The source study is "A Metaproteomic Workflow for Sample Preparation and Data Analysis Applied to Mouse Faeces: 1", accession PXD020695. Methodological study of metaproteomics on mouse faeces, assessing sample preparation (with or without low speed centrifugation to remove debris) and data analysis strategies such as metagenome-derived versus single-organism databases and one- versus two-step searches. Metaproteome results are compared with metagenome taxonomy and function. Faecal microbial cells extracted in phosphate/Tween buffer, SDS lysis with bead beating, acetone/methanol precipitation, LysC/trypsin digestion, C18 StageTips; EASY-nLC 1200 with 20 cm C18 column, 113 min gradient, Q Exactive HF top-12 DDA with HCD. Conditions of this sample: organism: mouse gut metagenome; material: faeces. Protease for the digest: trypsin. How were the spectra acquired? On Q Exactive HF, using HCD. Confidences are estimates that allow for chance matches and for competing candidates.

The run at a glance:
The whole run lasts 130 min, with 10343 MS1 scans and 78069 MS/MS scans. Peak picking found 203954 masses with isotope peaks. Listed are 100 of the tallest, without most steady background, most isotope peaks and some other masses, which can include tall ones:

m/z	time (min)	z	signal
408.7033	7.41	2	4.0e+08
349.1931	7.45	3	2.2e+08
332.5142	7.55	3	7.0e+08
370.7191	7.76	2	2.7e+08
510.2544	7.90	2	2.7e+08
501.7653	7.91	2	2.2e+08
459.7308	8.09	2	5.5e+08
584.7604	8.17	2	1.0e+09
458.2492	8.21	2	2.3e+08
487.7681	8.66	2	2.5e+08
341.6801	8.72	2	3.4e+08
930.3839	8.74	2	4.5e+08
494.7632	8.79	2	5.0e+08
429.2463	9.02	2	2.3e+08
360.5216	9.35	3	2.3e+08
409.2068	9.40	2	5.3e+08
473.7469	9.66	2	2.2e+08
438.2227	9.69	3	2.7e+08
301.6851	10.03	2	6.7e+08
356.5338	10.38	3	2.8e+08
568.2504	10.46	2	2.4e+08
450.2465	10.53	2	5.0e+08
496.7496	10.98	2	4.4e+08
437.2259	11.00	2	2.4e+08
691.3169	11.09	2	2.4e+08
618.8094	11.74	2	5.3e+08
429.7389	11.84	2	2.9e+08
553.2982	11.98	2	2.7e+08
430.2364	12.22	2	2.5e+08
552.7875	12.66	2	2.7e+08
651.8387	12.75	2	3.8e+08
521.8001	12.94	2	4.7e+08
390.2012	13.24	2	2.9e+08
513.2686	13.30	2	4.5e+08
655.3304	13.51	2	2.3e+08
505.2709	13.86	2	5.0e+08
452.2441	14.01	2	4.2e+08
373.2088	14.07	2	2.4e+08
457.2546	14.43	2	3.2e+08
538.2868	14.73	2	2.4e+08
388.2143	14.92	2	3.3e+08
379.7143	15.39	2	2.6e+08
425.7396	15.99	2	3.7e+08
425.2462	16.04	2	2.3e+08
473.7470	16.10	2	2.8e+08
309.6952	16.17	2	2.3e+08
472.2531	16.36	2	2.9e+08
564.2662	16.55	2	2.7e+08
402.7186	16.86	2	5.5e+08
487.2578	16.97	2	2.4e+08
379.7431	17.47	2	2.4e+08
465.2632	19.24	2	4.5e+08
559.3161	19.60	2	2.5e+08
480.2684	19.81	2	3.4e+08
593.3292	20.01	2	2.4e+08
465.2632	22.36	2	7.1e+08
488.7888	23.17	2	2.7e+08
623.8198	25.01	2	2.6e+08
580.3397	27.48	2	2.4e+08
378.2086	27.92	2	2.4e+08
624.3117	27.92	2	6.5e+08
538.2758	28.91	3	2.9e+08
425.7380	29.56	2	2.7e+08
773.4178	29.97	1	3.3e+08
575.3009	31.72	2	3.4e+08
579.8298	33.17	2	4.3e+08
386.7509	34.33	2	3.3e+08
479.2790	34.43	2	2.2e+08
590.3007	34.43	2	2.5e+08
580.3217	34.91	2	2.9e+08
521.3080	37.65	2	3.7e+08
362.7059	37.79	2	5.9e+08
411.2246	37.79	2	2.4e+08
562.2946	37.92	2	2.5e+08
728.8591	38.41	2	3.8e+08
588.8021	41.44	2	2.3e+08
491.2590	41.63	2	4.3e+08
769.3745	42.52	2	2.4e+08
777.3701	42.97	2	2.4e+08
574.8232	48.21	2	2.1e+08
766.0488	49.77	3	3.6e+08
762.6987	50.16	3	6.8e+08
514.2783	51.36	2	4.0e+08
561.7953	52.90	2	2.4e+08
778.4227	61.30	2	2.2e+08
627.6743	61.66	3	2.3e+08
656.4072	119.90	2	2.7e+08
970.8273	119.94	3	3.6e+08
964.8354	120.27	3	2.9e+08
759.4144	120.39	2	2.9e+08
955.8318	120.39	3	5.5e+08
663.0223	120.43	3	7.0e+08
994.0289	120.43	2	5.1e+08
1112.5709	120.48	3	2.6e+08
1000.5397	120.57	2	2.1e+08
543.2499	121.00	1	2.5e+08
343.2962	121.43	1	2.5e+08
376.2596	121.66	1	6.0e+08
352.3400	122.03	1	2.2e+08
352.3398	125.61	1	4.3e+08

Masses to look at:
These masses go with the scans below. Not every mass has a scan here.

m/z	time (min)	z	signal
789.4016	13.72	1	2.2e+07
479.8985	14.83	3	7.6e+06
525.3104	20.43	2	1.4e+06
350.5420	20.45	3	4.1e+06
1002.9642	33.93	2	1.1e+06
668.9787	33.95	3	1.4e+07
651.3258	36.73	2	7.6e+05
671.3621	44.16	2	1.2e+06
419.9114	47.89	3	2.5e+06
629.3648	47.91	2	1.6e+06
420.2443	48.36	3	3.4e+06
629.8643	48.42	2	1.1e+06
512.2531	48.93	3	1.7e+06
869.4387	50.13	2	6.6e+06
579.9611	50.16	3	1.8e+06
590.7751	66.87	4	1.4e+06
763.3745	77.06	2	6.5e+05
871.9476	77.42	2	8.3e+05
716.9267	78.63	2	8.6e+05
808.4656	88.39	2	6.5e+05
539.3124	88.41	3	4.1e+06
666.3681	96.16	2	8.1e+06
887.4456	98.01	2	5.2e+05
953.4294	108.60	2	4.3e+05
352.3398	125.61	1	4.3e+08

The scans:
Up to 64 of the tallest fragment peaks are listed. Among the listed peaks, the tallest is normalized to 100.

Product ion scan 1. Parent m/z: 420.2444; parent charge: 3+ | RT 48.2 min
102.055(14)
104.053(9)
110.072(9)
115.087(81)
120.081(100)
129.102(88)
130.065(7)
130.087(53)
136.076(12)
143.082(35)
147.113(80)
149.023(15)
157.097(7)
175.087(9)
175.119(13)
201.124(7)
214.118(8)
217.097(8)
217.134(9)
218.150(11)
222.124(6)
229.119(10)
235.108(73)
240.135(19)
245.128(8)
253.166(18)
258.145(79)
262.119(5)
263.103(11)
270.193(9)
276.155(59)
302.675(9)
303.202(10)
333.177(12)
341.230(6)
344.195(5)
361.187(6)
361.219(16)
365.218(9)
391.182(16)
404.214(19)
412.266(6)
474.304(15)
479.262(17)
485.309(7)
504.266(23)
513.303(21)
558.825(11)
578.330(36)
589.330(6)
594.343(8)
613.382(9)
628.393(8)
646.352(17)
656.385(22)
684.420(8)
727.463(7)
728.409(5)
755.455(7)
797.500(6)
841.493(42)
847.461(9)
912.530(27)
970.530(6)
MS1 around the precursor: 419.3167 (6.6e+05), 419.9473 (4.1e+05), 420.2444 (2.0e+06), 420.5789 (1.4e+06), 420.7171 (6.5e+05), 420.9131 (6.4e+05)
Candidates:
1) KVDGIVGDLSVR at M+1, probability 0.90
Ion assignments: [(175.119, "y1"), (361.219, "y3"), (474.304, "y4"), (589.330, "y5"), (646.352, "y6"), (513.303, "b5"), (344.195, "y3-NH3"), (485.309, "a5")]

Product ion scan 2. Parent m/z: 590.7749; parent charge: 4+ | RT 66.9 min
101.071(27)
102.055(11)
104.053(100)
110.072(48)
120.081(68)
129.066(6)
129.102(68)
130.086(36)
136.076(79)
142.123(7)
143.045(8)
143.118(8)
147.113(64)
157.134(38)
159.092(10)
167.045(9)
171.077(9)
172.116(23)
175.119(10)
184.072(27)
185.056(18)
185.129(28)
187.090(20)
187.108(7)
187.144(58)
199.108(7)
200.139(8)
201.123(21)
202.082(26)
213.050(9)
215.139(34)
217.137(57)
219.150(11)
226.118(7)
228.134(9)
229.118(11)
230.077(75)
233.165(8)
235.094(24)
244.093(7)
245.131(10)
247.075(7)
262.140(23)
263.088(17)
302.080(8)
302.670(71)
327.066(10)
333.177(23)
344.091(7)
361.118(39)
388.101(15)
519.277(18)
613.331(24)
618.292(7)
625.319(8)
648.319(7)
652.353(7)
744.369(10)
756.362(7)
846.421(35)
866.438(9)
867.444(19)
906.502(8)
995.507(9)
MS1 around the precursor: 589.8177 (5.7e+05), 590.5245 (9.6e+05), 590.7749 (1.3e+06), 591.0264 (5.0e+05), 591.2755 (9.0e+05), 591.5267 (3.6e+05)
Candidates:
1) NDMMITLDTGHFHPTESVADK at M+1, probability 0.90
Ion assignments: [(147.113, "y1"), (262.140, "y2"), (333.177, "y3"), (519.277, "y5"), (648.319, "y6"), (846.421, "y8"), (230.077, "b2"), (361.118, "b3"), (129.102, "y1-H2O"), (130.086, "y1-NH3"), (213.050, "b2-NH3"), (344.091, "b3-NH3"), (202.082, "a2"), (102.055, "immonium E"), (104.053, "immonium M"), (110.072, "immonium H"), (120.081, "immonium F")]

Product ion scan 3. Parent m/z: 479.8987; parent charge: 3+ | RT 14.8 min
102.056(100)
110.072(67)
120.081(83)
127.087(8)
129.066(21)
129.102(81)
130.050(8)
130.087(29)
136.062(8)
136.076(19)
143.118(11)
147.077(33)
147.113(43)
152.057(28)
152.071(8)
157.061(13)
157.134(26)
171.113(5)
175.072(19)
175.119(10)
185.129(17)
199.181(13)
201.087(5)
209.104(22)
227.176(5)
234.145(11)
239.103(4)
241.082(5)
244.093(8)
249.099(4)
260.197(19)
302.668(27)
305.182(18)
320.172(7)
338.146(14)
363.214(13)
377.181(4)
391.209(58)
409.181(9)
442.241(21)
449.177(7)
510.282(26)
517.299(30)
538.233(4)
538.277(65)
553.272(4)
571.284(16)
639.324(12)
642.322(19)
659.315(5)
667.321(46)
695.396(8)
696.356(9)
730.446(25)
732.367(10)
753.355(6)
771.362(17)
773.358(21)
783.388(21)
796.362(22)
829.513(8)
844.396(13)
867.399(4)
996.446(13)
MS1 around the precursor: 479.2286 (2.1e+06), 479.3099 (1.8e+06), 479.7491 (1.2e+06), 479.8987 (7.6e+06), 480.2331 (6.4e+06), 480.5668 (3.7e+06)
Candidates:
1) RYAFEEAEHASK, probability 0.75
Ion assignments: [(147.113, "y1"), (234.145, "y2"), (305.182, "y3"), (442.241, "y4"), (571.284, "y5"), (642.322, "y6"), (771.362, "y7"), (320.172, "b2"), (391.209, "b3"), (538.277, "b4"), (667.321, "b5"), (796.362, "b6"), (867.399, "b7"), (996.446, "b8"), (129.102, "y1-H2O"), (130.087, "y1-NH3"), (553.272, "y5-H2O"), (753.355, "y7-H2O"), (377.181, "y7-H2O++"), (363.214, "a3"), (510.282, "a4"), (639.324, "a5"), (201.087, "int EA"), (209.104, "int HA"), (338.146, "int AEH"), (409.181, "int AEHA"), (102.056, "immonium E"), (110.072, "immonium H"), (120.081, "immonium F"), (136.076, "immonium Y")]

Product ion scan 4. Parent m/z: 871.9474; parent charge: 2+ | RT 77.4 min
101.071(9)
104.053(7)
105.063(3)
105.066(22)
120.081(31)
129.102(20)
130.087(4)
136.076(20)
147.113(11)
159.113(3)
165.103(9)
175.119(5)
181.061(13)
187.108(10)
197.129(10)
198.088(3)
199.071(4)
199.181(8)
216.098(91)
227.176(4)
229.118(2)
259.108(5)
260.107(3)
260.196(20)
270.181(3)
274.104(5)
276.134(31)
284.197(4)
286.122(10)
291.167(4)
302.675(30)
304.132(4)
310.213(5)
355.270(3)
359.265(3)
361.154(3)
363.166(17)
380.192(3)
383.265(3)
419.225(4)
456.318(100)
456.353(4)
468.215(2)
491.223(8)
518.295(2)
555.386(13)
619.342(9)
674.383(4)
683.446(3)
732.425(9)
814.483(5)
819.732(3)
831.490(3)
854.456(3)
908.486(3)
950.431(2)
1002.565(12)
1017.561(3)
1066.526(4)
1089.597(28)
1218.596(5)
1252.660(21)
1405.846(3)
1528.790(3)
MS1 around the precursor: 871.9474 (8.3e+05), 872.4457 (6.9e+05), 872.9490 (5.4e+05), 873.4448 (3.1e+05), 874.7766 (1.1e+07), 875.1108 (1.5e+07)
Candidates:
1) SQFQYSSTMQVPVLK, probability 0.99
Ion assignments: [(147.113, "y1"), (260.196, "y2"), (359.265, "y3"), (456.318, "y4"), (555.386, "y5"), (683.446, "y6"), (814.483, "y7"), (1002.565, "y9"), (1089.597, "y10"), (1252.660, "y11"), (216.098, "b2"), (363.166, "b3"), (491.223, "b4"), (129.102, "y1-H2O"), (130.087, "y1-NH3"), (198.088, "b2-H2O"), (199.071, "b2-NH3"), (197.129, "int VP"), (260.107, "int MQ"), (276.134, "int QF"), (310.213, "int PVL"), (361.154, "int TMQ"), (101.071, "immonium Q"), (104.053, "immonium M"), (120.081, "immonium F"), (136.076, "immonium Y")]

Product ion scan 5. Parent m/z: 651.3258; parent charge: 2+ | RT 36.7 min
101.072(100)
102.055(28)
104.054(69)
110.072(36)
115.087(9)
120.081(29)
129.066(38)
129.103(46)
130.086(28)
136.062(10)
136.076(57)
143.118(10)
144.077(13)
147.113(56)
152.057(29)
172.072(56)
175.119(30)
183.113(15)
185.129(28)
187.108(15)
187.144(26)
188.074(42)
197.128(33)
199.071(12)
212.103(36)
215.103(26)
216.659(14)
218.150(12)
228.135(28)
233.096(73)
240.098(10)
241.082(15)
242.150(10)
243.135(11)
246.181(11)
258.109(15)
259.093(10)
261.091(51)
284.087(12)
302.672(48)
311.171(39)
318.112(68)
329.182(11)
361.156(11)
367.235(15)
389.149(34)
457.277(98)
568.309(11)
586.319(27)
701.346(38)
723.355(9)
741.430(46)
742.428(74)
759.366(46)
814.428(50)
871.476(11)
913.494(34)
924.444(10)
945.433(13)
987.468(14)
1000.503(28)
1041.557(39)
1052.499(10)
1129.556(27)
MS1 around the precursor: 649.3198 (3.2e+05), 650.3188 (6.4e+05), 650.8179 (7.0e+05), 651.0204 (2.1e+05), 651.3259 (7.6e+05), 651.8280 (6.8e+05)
Candidates:
1) MEGAVLDEPNVK, probability 0.99
Ion assignments: [(147.113, "y1"), (246.181, "y2"), (457.277, "y4"), (586.319, "y5"), (701.346, "y6"), (814.428, "y7"), (913.494, "y8"), (1041.557, "y10"), (261.091, "b2"), (318.112, "b3"), (389.149, "b4"), (129.103, "y1-H2O"), (130.086, "y1-NH3"), (568.309, "y5-H2O"), (233.096, "a2"), (361.156, "a4"), (228.135, "int GAV"), (240.098, "int EGA-H2O"), (258.109, "int EGA"), (311.171, "int PNV"), (102.055, "immonium E"), (104.054, "immonium M")]

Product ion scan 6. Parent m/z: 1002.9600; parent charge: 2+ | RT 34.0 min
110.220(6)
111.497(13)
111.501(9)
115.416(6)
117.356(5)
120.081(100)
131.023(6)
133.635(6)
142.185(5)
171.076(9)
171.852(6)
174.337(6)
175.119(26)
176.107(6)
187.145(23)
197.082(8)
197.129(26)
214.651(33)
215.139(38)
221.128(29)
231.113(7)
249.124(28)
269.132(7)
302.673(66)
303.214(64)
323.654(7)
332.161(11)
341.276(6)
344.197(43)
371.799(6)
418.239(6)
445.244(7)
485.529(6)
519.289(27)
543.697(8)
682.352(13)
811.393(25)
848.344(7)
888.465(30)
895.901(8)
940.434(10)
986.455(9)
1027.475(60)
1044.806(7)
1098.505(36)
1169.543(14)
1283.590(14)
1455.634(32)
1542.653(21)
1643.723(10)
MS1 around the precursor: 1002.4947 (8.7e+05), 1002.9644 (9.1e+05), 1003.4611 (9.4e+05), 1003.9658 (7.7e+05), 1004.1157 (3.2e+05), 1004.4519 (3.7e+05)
Candidates:
1) ITFTSGDNAASEEYTDRK, probability 0.99
Ion assignments: [(303.214, "y2"), (418.239, "y3"), (519.289, "y4"), (682.352, "y5"), (811.393, "y6"), (940.434, "y7"), (1027.475, "y8"), (1098.505, "y9"), (1169.543, "y10"), (1283.590, "y11"), (1455.634, "y13"), (1542.653, "y14"), (1643.723, "y15"), (895.901, "y16++"), (215.139, "b2"), (197.129, "b2-H2O"), (344.197, "b3-H2O"), (445.244, "b4-H2O"), (187.145, "a2"), (221.128, "int TF-CO"), (231.113, "int TF-H2O"), (249.124, "int TF"), (120.081, "immonium F")]

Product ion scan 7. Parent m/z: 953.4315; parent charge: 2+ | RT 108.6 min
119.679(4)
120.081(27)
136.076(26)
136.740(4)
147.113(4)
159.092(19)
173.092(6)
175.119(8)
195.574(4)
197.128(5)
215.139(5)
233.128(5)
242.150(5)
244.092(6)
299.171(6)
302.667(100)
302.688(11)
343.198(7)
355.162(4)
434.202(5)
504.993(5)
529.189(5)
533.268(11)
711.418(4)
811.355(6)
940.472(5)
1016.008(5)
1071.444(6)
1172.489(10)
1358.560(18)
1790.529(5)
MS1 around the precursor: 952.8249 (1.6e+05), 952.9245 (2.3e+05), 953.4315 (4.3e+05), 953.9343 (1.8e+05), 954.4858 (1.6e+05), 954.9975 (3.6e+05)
Candidates:
1) GAITGFWTEMYDQTER at M+1, probability 0.99
Ion assignments: [(175.119, "y1"), (533.268, "y4"), (811.355, "y6"), (1071.444, "y8"), (1172.489, "y9"), (1358.560, "y10"), (242.150, "b3"), (343.198, "b4"), (197.128, "int IT-H2O"), (215.139, "int IT"), (244.092, "int DQ"), (120.081, "immonium F"), (136.076, "immonium Y"), (159.092, "immonium W")]

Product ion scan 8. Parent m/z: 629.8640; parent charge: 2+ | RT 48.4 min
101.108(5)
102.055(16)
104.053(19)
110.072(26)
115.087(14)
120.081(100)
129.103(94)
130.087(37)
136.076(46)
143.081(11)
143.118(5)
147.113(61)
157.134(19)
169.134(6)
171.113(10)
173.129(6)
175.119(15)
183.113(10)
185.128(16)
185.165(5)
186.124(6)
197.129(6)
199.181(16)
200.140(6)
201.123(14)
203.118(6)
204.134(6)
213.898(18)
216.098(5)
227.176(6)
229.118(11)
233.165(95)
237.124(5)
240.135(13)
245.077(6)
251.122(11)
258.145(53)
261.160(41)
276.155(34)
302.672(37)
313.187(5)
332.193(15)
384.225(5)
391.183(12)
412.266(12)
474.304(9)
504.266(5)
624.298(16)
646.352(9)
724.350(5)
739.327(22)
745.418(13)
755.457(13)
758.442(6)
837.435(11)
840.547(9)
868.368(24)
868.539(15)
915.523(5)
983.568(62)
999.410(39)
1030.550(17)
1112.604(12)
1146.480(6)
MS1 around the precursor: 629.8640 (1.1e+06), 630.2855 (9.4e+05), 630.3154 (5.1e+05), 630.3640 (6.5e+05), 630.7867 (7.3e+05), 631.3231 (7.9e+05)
Candidates:
1) KVDGIVGDLSVR at M+1, probability 0.90
Ion assignments: [(175.119, "y1"), (474.304, "y4"), (646.352, "y6"), (745.418, "y7"), (915.523, "y9"), (1030.550, "y10"), (1112.604, "y11-NH3"), (101.108, "a1")]

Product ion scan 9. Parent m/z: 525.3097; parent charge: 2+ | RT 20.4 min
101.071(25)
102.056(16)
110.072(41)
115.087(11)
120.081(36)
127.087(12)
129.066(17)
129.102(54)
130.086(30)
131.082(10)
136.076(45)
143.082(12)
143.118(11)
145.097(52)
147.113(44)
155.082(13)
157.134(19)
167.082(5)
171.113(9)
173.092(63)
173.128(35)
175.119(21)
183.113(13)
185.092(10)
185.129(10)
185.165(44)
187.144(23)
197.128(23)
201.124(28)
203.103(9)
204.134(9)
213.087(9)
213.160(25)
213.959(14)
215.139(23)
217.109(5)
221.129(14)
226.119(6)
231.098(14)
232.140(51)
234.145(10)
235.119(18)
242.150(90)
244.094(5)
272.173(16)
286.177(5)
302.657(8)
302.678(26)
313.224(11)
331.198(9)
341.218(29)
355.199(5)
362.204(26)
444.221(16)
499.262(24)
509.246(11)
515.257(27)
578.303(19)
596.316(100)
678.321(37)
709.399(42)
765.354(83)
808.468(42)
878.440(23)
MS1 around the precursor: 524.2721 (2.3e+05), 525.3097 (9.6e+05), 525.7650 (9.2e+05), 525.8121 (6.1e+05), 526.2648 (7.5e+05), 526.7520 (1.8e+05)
Candidates:
1) GAIVLPHGTGK, probability 0.99
Ion assignments: [(147.113, "y1"), (204.134, "y2"), (362.204, "y4"), (499.262, "y5"), (596.316, "y6"), (709.399, "y7"), (808.468, "y8"), (129.066, "b2"), (242.150, "b3"), (341.218, "b4"), (129.102, "y1-H2O"), (130.086, "y1-NH3"), (578.303, "y6-H2O"), (101.071, "a2"), (313.224, "a4"), (110.072, "immonium H")]

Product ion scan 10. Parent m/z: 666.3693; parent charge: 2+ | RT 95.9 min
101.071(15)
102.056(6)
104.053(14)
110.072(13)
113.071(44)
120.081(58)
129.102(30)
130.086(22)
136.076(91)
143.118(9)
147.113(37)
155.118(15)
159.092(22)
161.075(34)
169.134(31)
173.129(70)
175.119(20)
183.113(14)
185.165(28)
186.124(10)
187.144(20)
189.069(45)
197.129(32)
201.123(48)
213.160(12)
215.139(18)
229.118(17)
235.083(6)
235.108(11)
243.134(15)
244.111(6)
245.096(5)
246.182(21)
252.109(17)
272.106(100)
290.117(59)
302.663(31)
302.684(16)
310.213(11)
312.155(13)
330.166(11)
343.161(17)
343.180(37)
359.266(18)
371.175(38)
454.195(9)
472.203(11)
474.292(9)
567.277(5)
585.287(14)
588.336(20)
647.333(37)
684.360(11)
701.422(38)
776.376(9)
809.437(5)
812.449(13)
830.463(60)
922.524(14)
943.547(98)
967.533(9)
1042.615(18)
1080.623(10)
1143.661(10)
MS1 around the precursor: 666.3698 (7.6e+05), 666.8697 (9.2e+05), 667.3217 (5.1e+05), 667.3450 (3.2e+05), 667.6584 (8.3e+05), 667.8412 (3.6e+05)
Candidates:
1) GMTVLELNDLVK, probability 0.99
Ion assignments: [(147.113, "y1"), (246.182, "y2"), (359.266, "y3"), (474.292, "y4"), (588.336, "y5"), (701.422, "y6"), (830.463, "y7"), (943.547, "y8"), (1042.615, "y9"), (1143.661, "y10"), (189.069, "b2"), (290.117, "b3"), (129.102, "y1-H2O"), (130.086, "y1-NH3"), (812.449, "y7-H2O"), (272.106, "b3-H2O"), (371.175, "b4-H2O"), (161.075, "a2"), (173.129, "int TV-CO"), (183.113, "int TV-H2O"), (185.165, "int VL-CO"), (201.123, "int TV"), (213.160, "int VL"), (215.139, "int LE-CO"), (229.118, "int DL"), (243.134, "int LE"), (343.161, "int LND"), (472.203, "int ELND"), (102.056, "immonium E"), (104.053, "immonium M")]

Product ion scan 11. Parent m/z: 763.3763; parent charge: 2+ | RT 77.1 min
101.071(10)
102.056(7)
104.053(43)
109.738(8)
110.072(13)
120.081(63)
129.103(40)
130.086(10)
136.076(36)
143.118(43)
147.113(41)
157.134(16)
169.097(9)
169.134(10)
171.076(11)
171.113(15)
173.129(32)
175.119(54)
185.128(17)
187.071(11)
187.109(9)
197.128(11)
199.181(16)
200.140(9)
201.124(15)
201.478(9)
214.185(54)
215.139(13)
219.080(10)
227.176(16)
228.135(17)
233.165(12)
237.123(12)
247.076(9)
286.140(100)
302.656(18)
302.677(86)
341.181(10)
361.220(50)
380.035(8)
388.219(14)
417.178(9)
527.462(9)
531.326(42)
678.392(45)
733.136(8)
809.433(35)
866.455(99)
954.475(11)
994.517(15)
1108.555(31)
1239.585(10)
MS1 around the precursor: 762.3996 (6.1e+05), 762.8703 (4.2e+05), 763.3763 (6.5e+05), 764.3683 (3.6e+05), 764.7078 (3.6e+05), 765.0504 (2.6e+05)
Candidates:
1) VADMNQGMFGISVR at M+1, probability 0.99
Ion assignments: [(175.119, "y1"), (361.220, "y3"), (531.326, "y5"), (678.392, "y6"), (809.433, "y7"), (866.455, "y8"), (994.517, "y9"), (1108.555, "y10"), (1239.585, "y11"), (171.113, "b2"), (286.140, "b3"), (417.178, "b4"), (143.118, "a2"), (169.097, "int SV-H2O"), (173.129, "int IS-CO"), (187.071, "int AD"), (187.109, "int SV"), (201.124, "int IS"), (219.080, "int DM-CO"), (247.076, "int DM"), (101.071, "immonium Q"), (104.053, "immonium M"), (120.081, "immonium F")]

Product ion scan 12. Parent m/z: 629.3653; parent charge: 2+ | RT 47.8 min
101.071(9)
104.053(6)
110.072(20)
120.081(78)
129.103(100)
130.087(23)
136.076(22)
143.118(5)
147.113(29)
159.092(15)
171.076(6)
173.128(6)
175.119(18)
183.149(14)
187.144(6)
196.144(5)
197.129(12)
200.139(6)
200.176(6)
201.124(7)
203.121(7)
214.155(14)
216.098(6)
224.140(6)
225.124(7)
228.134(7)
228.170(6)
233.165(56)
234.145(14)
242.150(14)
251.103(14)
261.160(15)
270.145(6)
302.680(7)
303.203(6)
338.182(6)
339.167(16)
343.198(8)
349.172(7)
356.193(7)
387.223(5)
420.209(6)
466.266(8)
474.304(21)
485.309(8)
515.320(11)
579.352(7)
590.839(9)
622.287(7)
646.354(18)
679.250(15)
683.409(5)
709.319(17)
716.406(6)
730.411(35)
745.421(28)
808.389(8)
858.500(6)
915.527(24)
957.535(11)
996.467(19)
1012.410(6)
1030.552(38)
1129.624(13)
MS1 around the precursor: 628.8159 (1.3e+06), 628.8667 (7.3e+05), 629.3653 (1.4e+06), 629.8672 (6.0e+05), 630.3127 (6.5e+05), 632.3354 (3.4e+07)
Candidates:
1) KVDGIVGDLSVR, probability 0.99
Ion assignments: [(175.119, "y1"), (474.304, "y4"), (646.354, "y6"), (745.421, "y7"), (858.500, "y8"), (915.527, "y9"), (1030.552, "y10"), (1129.624, "y11"), (228.170, "b2"), (343.198, "b3"), (200.176, "a2")]

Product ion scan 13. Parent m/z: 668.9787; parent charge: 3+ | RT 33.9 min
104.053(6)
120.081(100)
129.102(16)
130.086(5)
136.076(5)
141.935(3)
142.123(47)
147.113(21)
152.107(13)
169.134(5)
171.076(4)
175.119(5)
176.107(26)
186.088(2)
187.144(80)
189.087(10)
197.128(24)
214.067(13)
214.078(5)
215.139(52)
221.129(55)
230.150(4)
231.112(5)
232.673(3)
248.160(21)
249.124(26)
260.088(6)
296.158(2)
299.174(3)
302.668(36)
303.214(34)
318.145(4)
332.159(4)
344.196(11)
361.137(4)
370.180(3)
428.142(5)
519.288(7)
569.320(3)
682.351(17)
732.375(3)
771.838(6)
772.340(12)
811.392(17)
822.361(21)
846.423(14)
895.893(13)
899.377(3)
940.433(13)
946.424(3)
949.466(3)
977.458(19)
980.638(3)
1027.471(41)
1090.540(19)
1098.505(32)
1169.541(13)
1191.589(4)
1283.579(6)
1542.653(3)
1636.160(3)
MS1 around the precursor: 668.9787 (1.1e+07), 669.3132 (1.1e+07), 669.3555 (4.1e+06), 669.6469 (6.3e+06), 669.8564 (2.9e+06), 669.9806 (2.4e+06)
Same neutral mass as scan 6, at another charge and at about the same time. Shared peaks include that scan's y6, y7, y8, y9, y10, y11, y14 and y16++.
Candidates:
1) ITFTSGDNAASEEYTDRK, probability 0.99
Ion assignments: [(147.113, "y1"), (303.214, "y2"), (519.288, "y4"), (682.351, "y5"), (811.392, "y6"), (940.433, "y7"), (1027.471, "y8"), (1098.505, "y9"), (1169.541, "y10"), (1283.579, "y11"), (1542.653, "y14"), (771.838, "y14++"), (822.361, "y15++"), (895.893, "y16++"), (946.424, "y17++"), (215.139, "b2"), (129.102, "y1-H2O"), (130.086, "y1-NH3"), (197.128, "b2-H2O"), (344.196, "b3-H2O"), (187.144, "a2"), (171.076, "int TS-H2O"), (186.088, "int NA"), (189.087, "int TS"), (221.129, "int TF-CO"), (231.112, "int TF-H2O"), (249.124, "int TF"), (260.088, "int SGD"), (361.137, "int TSGD"), (120.081, "immonium F"), (136.076, "immonium Y")]

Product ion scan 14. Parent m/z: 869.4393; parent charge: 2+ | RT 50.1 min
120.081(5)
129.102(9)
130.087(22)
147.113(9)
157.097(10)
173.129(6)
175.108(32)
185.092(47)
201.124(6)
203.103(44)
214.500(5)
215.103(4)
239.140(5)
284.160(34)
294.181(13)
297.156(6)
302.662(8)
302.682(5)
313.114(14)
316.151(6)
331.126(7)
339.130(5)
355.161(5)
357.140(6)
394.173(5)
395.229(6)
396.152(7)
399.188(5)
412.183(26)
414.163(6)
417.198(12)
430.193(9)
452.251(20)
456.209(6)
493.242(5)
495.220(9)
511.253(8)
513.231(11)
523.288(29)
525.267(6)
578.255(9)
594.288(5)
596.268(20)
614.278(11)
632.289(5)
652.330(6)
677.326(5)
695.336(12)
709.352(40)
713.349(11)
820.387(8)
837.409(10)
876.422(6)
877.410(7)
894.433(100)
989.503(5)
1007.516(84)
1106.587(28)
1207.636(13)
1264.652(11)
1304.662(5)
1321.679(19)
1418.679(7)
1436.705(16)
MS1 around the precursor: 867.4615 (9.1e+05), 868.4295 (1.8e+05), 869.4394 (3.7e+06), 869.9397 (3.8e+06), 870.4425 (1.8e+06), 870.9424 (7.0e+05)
Candidates:
1) TTVDGGTVLGQGEAGTFK, probability 0.99
Ion assignments: [(147.113, "y1"), (294.181, "y2"), (395.229, "y3"), (452.251, "y4"), (523.288, "y5"), (652.330, "y6"), (709.352, "y7"), (837.409, "y8"), (894.433, "y9"), (1007.516, "y10"), (1106.587, "y11"), (1207.636, "y12"), (1264.652, "y13"), (1321.679, "y14"), (1436.705, "y15"), (203.103, "b2"), (417.198, "b4"), (632.289, "b7"), (129.102, "y1-H2O"), (130.087, "y1-NH3"), (820.387, "y8-NH3"), (876.422, "y9-H2O"), (877.410, "y9-NH3"), (989.503, "y10-H2O"), (1418.679, "y15-H2O"), (185.092, "b2-H2O"), (284.160, "b3-H2O"), (399.188, "b4-H2O"), (456.209, "b5-H2O"), (513.231, "b6-H2O"), (614.278, "b7-H2O"), (713.349, "b8-H2O"), (175.108, "a2"), (173.129, "int TV-CO"), (201.124, "int TV"), (215.103, "int VD"), (316.151, "int TVD"), (331.126, "int DGGT"), (120.081, "immonium F")]

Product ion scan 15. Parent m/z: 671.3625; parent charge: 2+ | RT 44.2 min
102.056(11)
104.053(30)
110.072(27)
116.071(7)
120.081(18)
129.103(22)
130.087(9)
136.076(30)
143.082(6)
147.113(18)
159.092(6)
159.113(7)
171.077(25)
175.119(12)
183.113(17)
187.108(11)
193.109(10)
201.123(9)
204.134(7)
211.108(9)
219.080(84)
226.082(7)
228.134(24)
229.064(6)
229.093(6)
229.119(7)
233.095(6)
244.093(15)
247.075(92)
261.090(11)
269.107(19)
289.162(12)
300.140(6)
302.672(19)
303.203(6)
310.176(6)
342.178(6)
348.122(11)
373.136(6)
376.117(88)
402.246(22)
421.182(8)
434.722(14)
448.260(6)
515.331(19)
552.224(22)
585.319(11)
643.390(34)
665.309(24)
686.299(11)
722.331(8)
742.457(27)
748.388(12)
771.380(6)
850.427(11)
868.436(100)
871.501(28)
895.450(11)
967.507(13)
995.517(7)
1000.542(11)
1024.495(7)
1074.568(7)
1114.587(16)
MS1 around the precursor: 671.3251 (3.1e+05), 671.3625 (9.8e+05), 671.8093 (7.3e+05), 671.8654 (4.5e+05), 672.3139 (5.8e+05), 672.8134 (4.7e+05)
Candidates:
1) LNNEEVQILNR, probability 0.99
Ion assignments: [(175.119, "y1"), (289.162, "y2"), (402.246, "y3"), (515.331, "y4"), (643.390, "y5"), (742.457, "y6"), (871.501, "y7"), (1000.542, "y8"), (1114.587, "y9"), (228.134, "b2"), (342.178, "b3"), (211.108, "b2-NH3"), (102.056, "immonium E")]

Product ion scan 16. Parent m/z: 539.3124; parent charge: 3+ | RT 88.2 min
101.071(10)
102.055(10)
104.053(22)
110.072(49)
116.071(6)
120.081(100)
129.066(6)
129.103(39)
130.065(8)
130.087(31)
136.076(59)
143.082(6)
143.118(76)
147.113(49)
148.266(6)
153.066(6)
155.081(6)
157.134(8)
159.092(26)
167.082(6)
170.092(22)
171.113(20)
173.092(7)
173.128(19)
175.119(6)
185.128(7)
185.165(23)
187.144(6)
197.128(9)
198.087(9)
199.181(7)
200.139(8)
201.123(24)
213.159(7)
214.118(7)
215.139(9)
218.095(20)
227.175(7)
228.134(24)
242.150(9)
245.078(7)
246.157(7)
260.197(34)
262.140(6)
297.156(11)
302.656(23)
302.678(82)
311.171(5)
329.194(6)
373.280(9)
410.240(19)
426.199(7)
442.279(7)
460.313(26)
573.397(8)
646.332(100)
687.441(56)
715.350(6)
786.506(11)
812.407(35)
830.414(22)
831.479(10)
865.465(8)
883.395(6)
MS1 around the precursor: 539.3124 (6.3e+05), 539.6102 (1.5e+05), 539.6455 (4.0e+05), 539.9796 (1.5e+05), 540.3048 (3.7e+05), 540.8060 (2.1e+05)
Candidates:
1) GGIRFDPSVNLSIIK, probability 0.99
Ion assignments: [(147.113, "y1"), (260.197, "y2"), (373.280, "y3"), (187.144, "y3++"), (460.313, "y4"), (573.397, "y5"), (687.441, "y6"), (786.506, "y7"), (228.134, "b3"), (646.332, "b6"), (830.414, "b8"), (129.103, "y1-H2O"), (130.087, "y1-NH3"), (812.407, "b8-H2O"), (200.139, "a3"), (143.118, "int GI-CO"), (171.113, "int GI"), (173.128, "int LS-CO"), (199.181, "int II-CO"), (201.123, "int LS"), (214.118, "int VN"), (227.175, "int II"), (120.081, "immonium F")]

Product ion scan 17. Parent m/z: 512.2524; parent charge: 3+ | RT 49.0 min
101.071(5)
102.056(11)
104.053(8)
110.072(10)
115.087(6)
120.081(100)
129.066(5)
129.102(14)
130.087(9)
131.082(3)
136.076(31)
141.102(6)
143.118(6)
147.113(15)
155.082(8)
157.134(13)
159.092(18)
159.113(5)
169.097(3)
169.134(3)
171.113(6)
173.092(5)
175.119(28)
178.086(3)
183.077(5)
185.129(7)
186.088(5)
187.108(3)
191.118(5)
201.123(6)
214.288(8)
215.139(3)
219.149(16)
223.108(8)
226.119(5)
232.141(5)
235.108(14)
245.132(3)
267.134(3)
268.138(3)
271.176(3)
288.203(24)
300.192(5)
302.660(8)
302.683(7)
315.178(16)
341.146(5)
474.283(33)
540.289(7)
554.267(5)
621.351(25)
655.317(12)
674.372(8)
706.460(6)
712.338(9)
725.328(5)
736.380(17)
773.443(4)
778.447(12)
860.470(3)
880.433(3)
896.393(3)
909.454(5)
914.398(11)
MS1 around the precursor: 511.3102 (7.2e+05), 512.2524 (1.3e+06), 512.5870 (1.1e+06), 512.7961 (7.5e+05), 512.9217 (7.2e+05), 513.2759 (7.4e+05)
Candidates:
1) TGQPGVDGSN[Deamidated]FWIR, probability 0.98
Ion assignments: [(175.119, "y1"), (288.203, "y2"), (474.283, "y3"), (621.351, "y4"), (736.380, "y5"), (880.433, "y7"), (271.176, "y2-NH3"), (131.082, "a2"), (155.082, "int PG"), (186.088, "int GQ"), (226.119, "int QP"), (101.071, "immonium Q"), (120.081, "immonium F"), (159.092, "immonium W")]

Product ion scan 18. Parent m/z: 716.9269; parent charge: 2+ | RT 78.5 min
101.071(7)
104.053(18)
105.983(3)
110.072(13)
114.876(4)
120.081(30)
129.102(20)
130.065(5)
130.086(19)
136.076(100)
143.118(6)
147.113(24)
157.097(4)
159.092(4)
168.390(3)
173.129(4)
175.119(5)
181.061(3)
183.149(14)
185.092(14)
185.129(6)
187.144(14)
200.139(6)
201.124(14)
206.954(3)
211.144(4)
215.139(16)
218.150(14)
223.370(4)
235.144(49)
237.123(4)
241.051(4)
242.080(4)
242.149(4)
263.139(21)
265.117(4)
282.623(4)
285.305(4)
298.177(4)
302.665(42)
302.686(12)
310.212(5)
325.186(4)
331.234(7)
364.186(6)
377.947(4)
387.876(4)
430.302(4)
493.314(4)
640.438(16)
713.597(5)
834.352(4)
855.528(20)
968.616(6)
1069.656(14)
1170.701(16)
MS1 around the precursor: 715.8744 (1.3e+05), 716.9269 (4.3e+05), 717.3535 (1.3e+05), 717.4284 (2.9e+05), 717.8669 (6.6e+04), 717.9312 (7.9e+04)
Candidates:
1) VYTTLTNPLVIAK, probability 0.99
Ion assignments: [(147.113, "y1"), (218.150, "y2"), (331.234, "y3"), (430.302, "y4"), (640.438, "y6"), (855.528, "y8"), (968.616, "y9"), (1069.656, "y10"), (1170.701, "y11"), (263.139, "b2"), (364.186, "b3"), (129.102, "y1-H2O"), (130.086, "y1-NH3"), (200.139, "y2-H2O"), (201.124, "y2-NH3"), (235.144, "a2"), (183.149, "int PL-CO"), (185.129, "int IA"), (187.144, "int TL-CO"), (211.144, "int PL"), (215.139, "int TL"), (237.123, "int YT-CO"), (265.117, "int YT"), (310.212, "int PLV"), (325.186, "int NPL"), (136.076, "immonium Y")]

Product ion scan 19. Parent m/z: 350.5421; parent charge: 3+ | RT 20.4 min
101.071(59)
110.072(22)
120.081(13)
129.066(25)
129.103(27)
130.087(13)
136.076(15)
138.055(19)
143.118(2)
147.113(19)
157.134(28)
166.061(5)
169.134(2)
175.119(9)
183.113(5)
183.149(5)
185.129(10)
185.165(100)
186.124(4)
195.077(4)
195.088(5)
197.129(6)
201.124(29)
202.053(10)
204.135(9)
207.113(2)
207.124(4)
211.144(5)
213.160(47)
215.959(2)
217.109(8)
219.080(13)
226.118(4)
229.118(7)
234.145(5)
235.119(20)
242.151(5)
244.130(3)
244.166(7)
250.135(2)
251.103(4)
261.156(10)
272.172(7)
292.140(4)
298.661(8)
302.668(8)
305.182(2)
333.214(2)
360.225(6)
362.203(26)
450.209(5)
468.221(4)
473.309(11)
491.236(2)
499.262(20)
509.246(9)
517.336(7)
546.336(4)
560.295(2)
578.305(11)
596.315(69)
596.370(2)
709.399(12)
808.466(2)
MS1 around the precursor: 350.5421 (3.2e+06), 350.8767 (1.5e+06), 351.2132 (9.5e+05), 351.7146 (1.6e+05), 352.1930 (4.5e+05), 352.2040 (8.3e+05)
The same neutral mass as scan 9, in a different charge state and at about the same time. Shared peaks include scan 9's b3, y1, y2, y4, y5, y6, y7 and y8.
Candidates:
1) GAIVLPHGTGK, probability 0.99
Ion assignments: [(147.113, "y1"), (204.135, "y2"), (305.182, "y3"), (362.203, "y4"), (499.262, "y5"), (250.135, "y5++"), (596.315, "y6"), (298.661, "y6++"), (709.399, "y7"), (808.466, "y8"), (129.066, "b2"), (242.151, "b3"), (129.103, "y1-H2O"), (130.087, "y1-NH3"), (186.124, "y2-H2O"), (578.305, "y6-H2O"), (101.071, "a2"), (292.140, "int PHG"), (450.209, "int PHGTG"), (110.072, "immonium H")]

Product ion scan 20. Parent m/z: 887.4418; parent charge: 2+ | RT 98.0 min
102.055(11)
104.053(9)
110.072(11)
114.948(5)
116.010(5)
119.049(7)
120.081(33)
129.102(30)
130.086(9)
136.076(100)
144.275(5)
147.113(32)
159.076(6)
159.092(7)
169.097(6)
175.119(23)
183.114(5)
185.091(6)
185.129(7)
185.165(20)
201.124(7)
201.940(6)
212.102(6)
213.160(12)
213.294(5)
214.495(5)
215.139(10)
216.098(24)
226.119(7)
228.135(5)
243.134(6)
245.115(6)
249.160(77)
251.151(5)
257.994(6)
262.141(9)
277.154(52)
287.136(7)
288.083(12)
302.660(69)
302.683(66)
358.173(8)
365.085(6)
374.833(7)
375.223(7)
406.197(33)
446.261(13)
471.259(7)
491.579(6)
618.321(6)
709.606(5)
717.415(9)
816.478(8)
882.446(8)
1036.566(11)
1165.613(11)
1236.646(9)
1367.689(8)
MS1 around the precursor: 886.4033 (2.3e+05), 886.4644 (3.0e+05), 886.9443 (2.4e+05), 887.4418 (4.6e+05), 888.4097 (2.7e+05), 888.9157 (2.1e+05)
Candidates:
1) YLEMAEGYVTGIALDK at M+1, probability 0.99
Ion assignments: [(147.113, "y1"), (262.141, "y2"), (375.223, "y3"), (446.261, "y4"), (717.415, "y7"), (816.478, "y8"), (1036.566, "y10"), (1165.613, "y11"), (1236.646, "y12"), (1367.689, "y13"), (277.154, "b2"), (406.197, "b3"), (129.102, "y1-H2O"), (130.086, "y1-NH3"), (245.115, "y2-NH3"), (249.160, "a2"), (159.076, "int TG"), (183.114, "int VT-H2O"), (185.129, "int IA"), (201.124, "int VT"), (215.139, "int LE-CO"), (243.134, "int LE"), (102.055, "immonium E"), (104.053, "immonium M"), (136.076, "immonium Y")]

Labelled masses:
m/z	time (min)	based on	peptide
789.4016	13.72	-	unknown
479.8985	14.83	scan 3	RYAFEEAEHASK (uncertain)
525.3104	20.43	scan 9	GAIVLPHGTGK
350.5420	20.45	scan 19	GAIVLPHGTGK
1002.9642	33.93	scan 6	ITFTSGDNAASEEYTDRK
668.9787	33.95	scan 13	ITFTSGDNAASEEYTDRK
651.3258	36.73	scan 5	MEGAVLDEPNVK
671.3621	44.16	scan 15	LNNEEVQILNR
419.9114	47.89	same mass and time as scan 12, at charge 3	KVDGIVGDLSVR
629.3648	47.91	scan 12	KVDGIVGDLSVR
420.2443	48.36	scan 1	KVDGIVGDLSVR at M+1
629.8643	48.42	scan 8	KVDGIVGDLSVR at M+1
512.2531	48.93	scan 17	TGQPGVDGSN[Deamidated]FWIR
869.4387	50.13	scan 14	TTVDGGTVLGQGEAGTFK
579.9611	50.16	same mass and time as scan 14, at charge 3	TTVDGGTVLGQGEAGTFK
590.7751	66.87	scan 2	NDMMITLDTGHFHPTESVADK at M+1
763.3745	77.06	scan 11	VADMNQGMFGISVR at M+1
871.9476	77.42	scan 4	SQFQYSSTMQVPVLK
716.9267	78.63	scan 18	VYTTLTNPLVIAK
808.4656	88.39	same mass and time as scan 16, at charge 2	GGIRFDPSVNLSIIK
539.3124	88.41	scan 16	GGIRFDPSVNLSIIK
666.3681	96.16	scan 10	GMTVLELNDLVK
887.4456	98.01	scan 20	YLEMAEGYVTGIALDK at M+1
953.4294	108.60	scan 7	GAITGFWTEMYDQTER at M+1
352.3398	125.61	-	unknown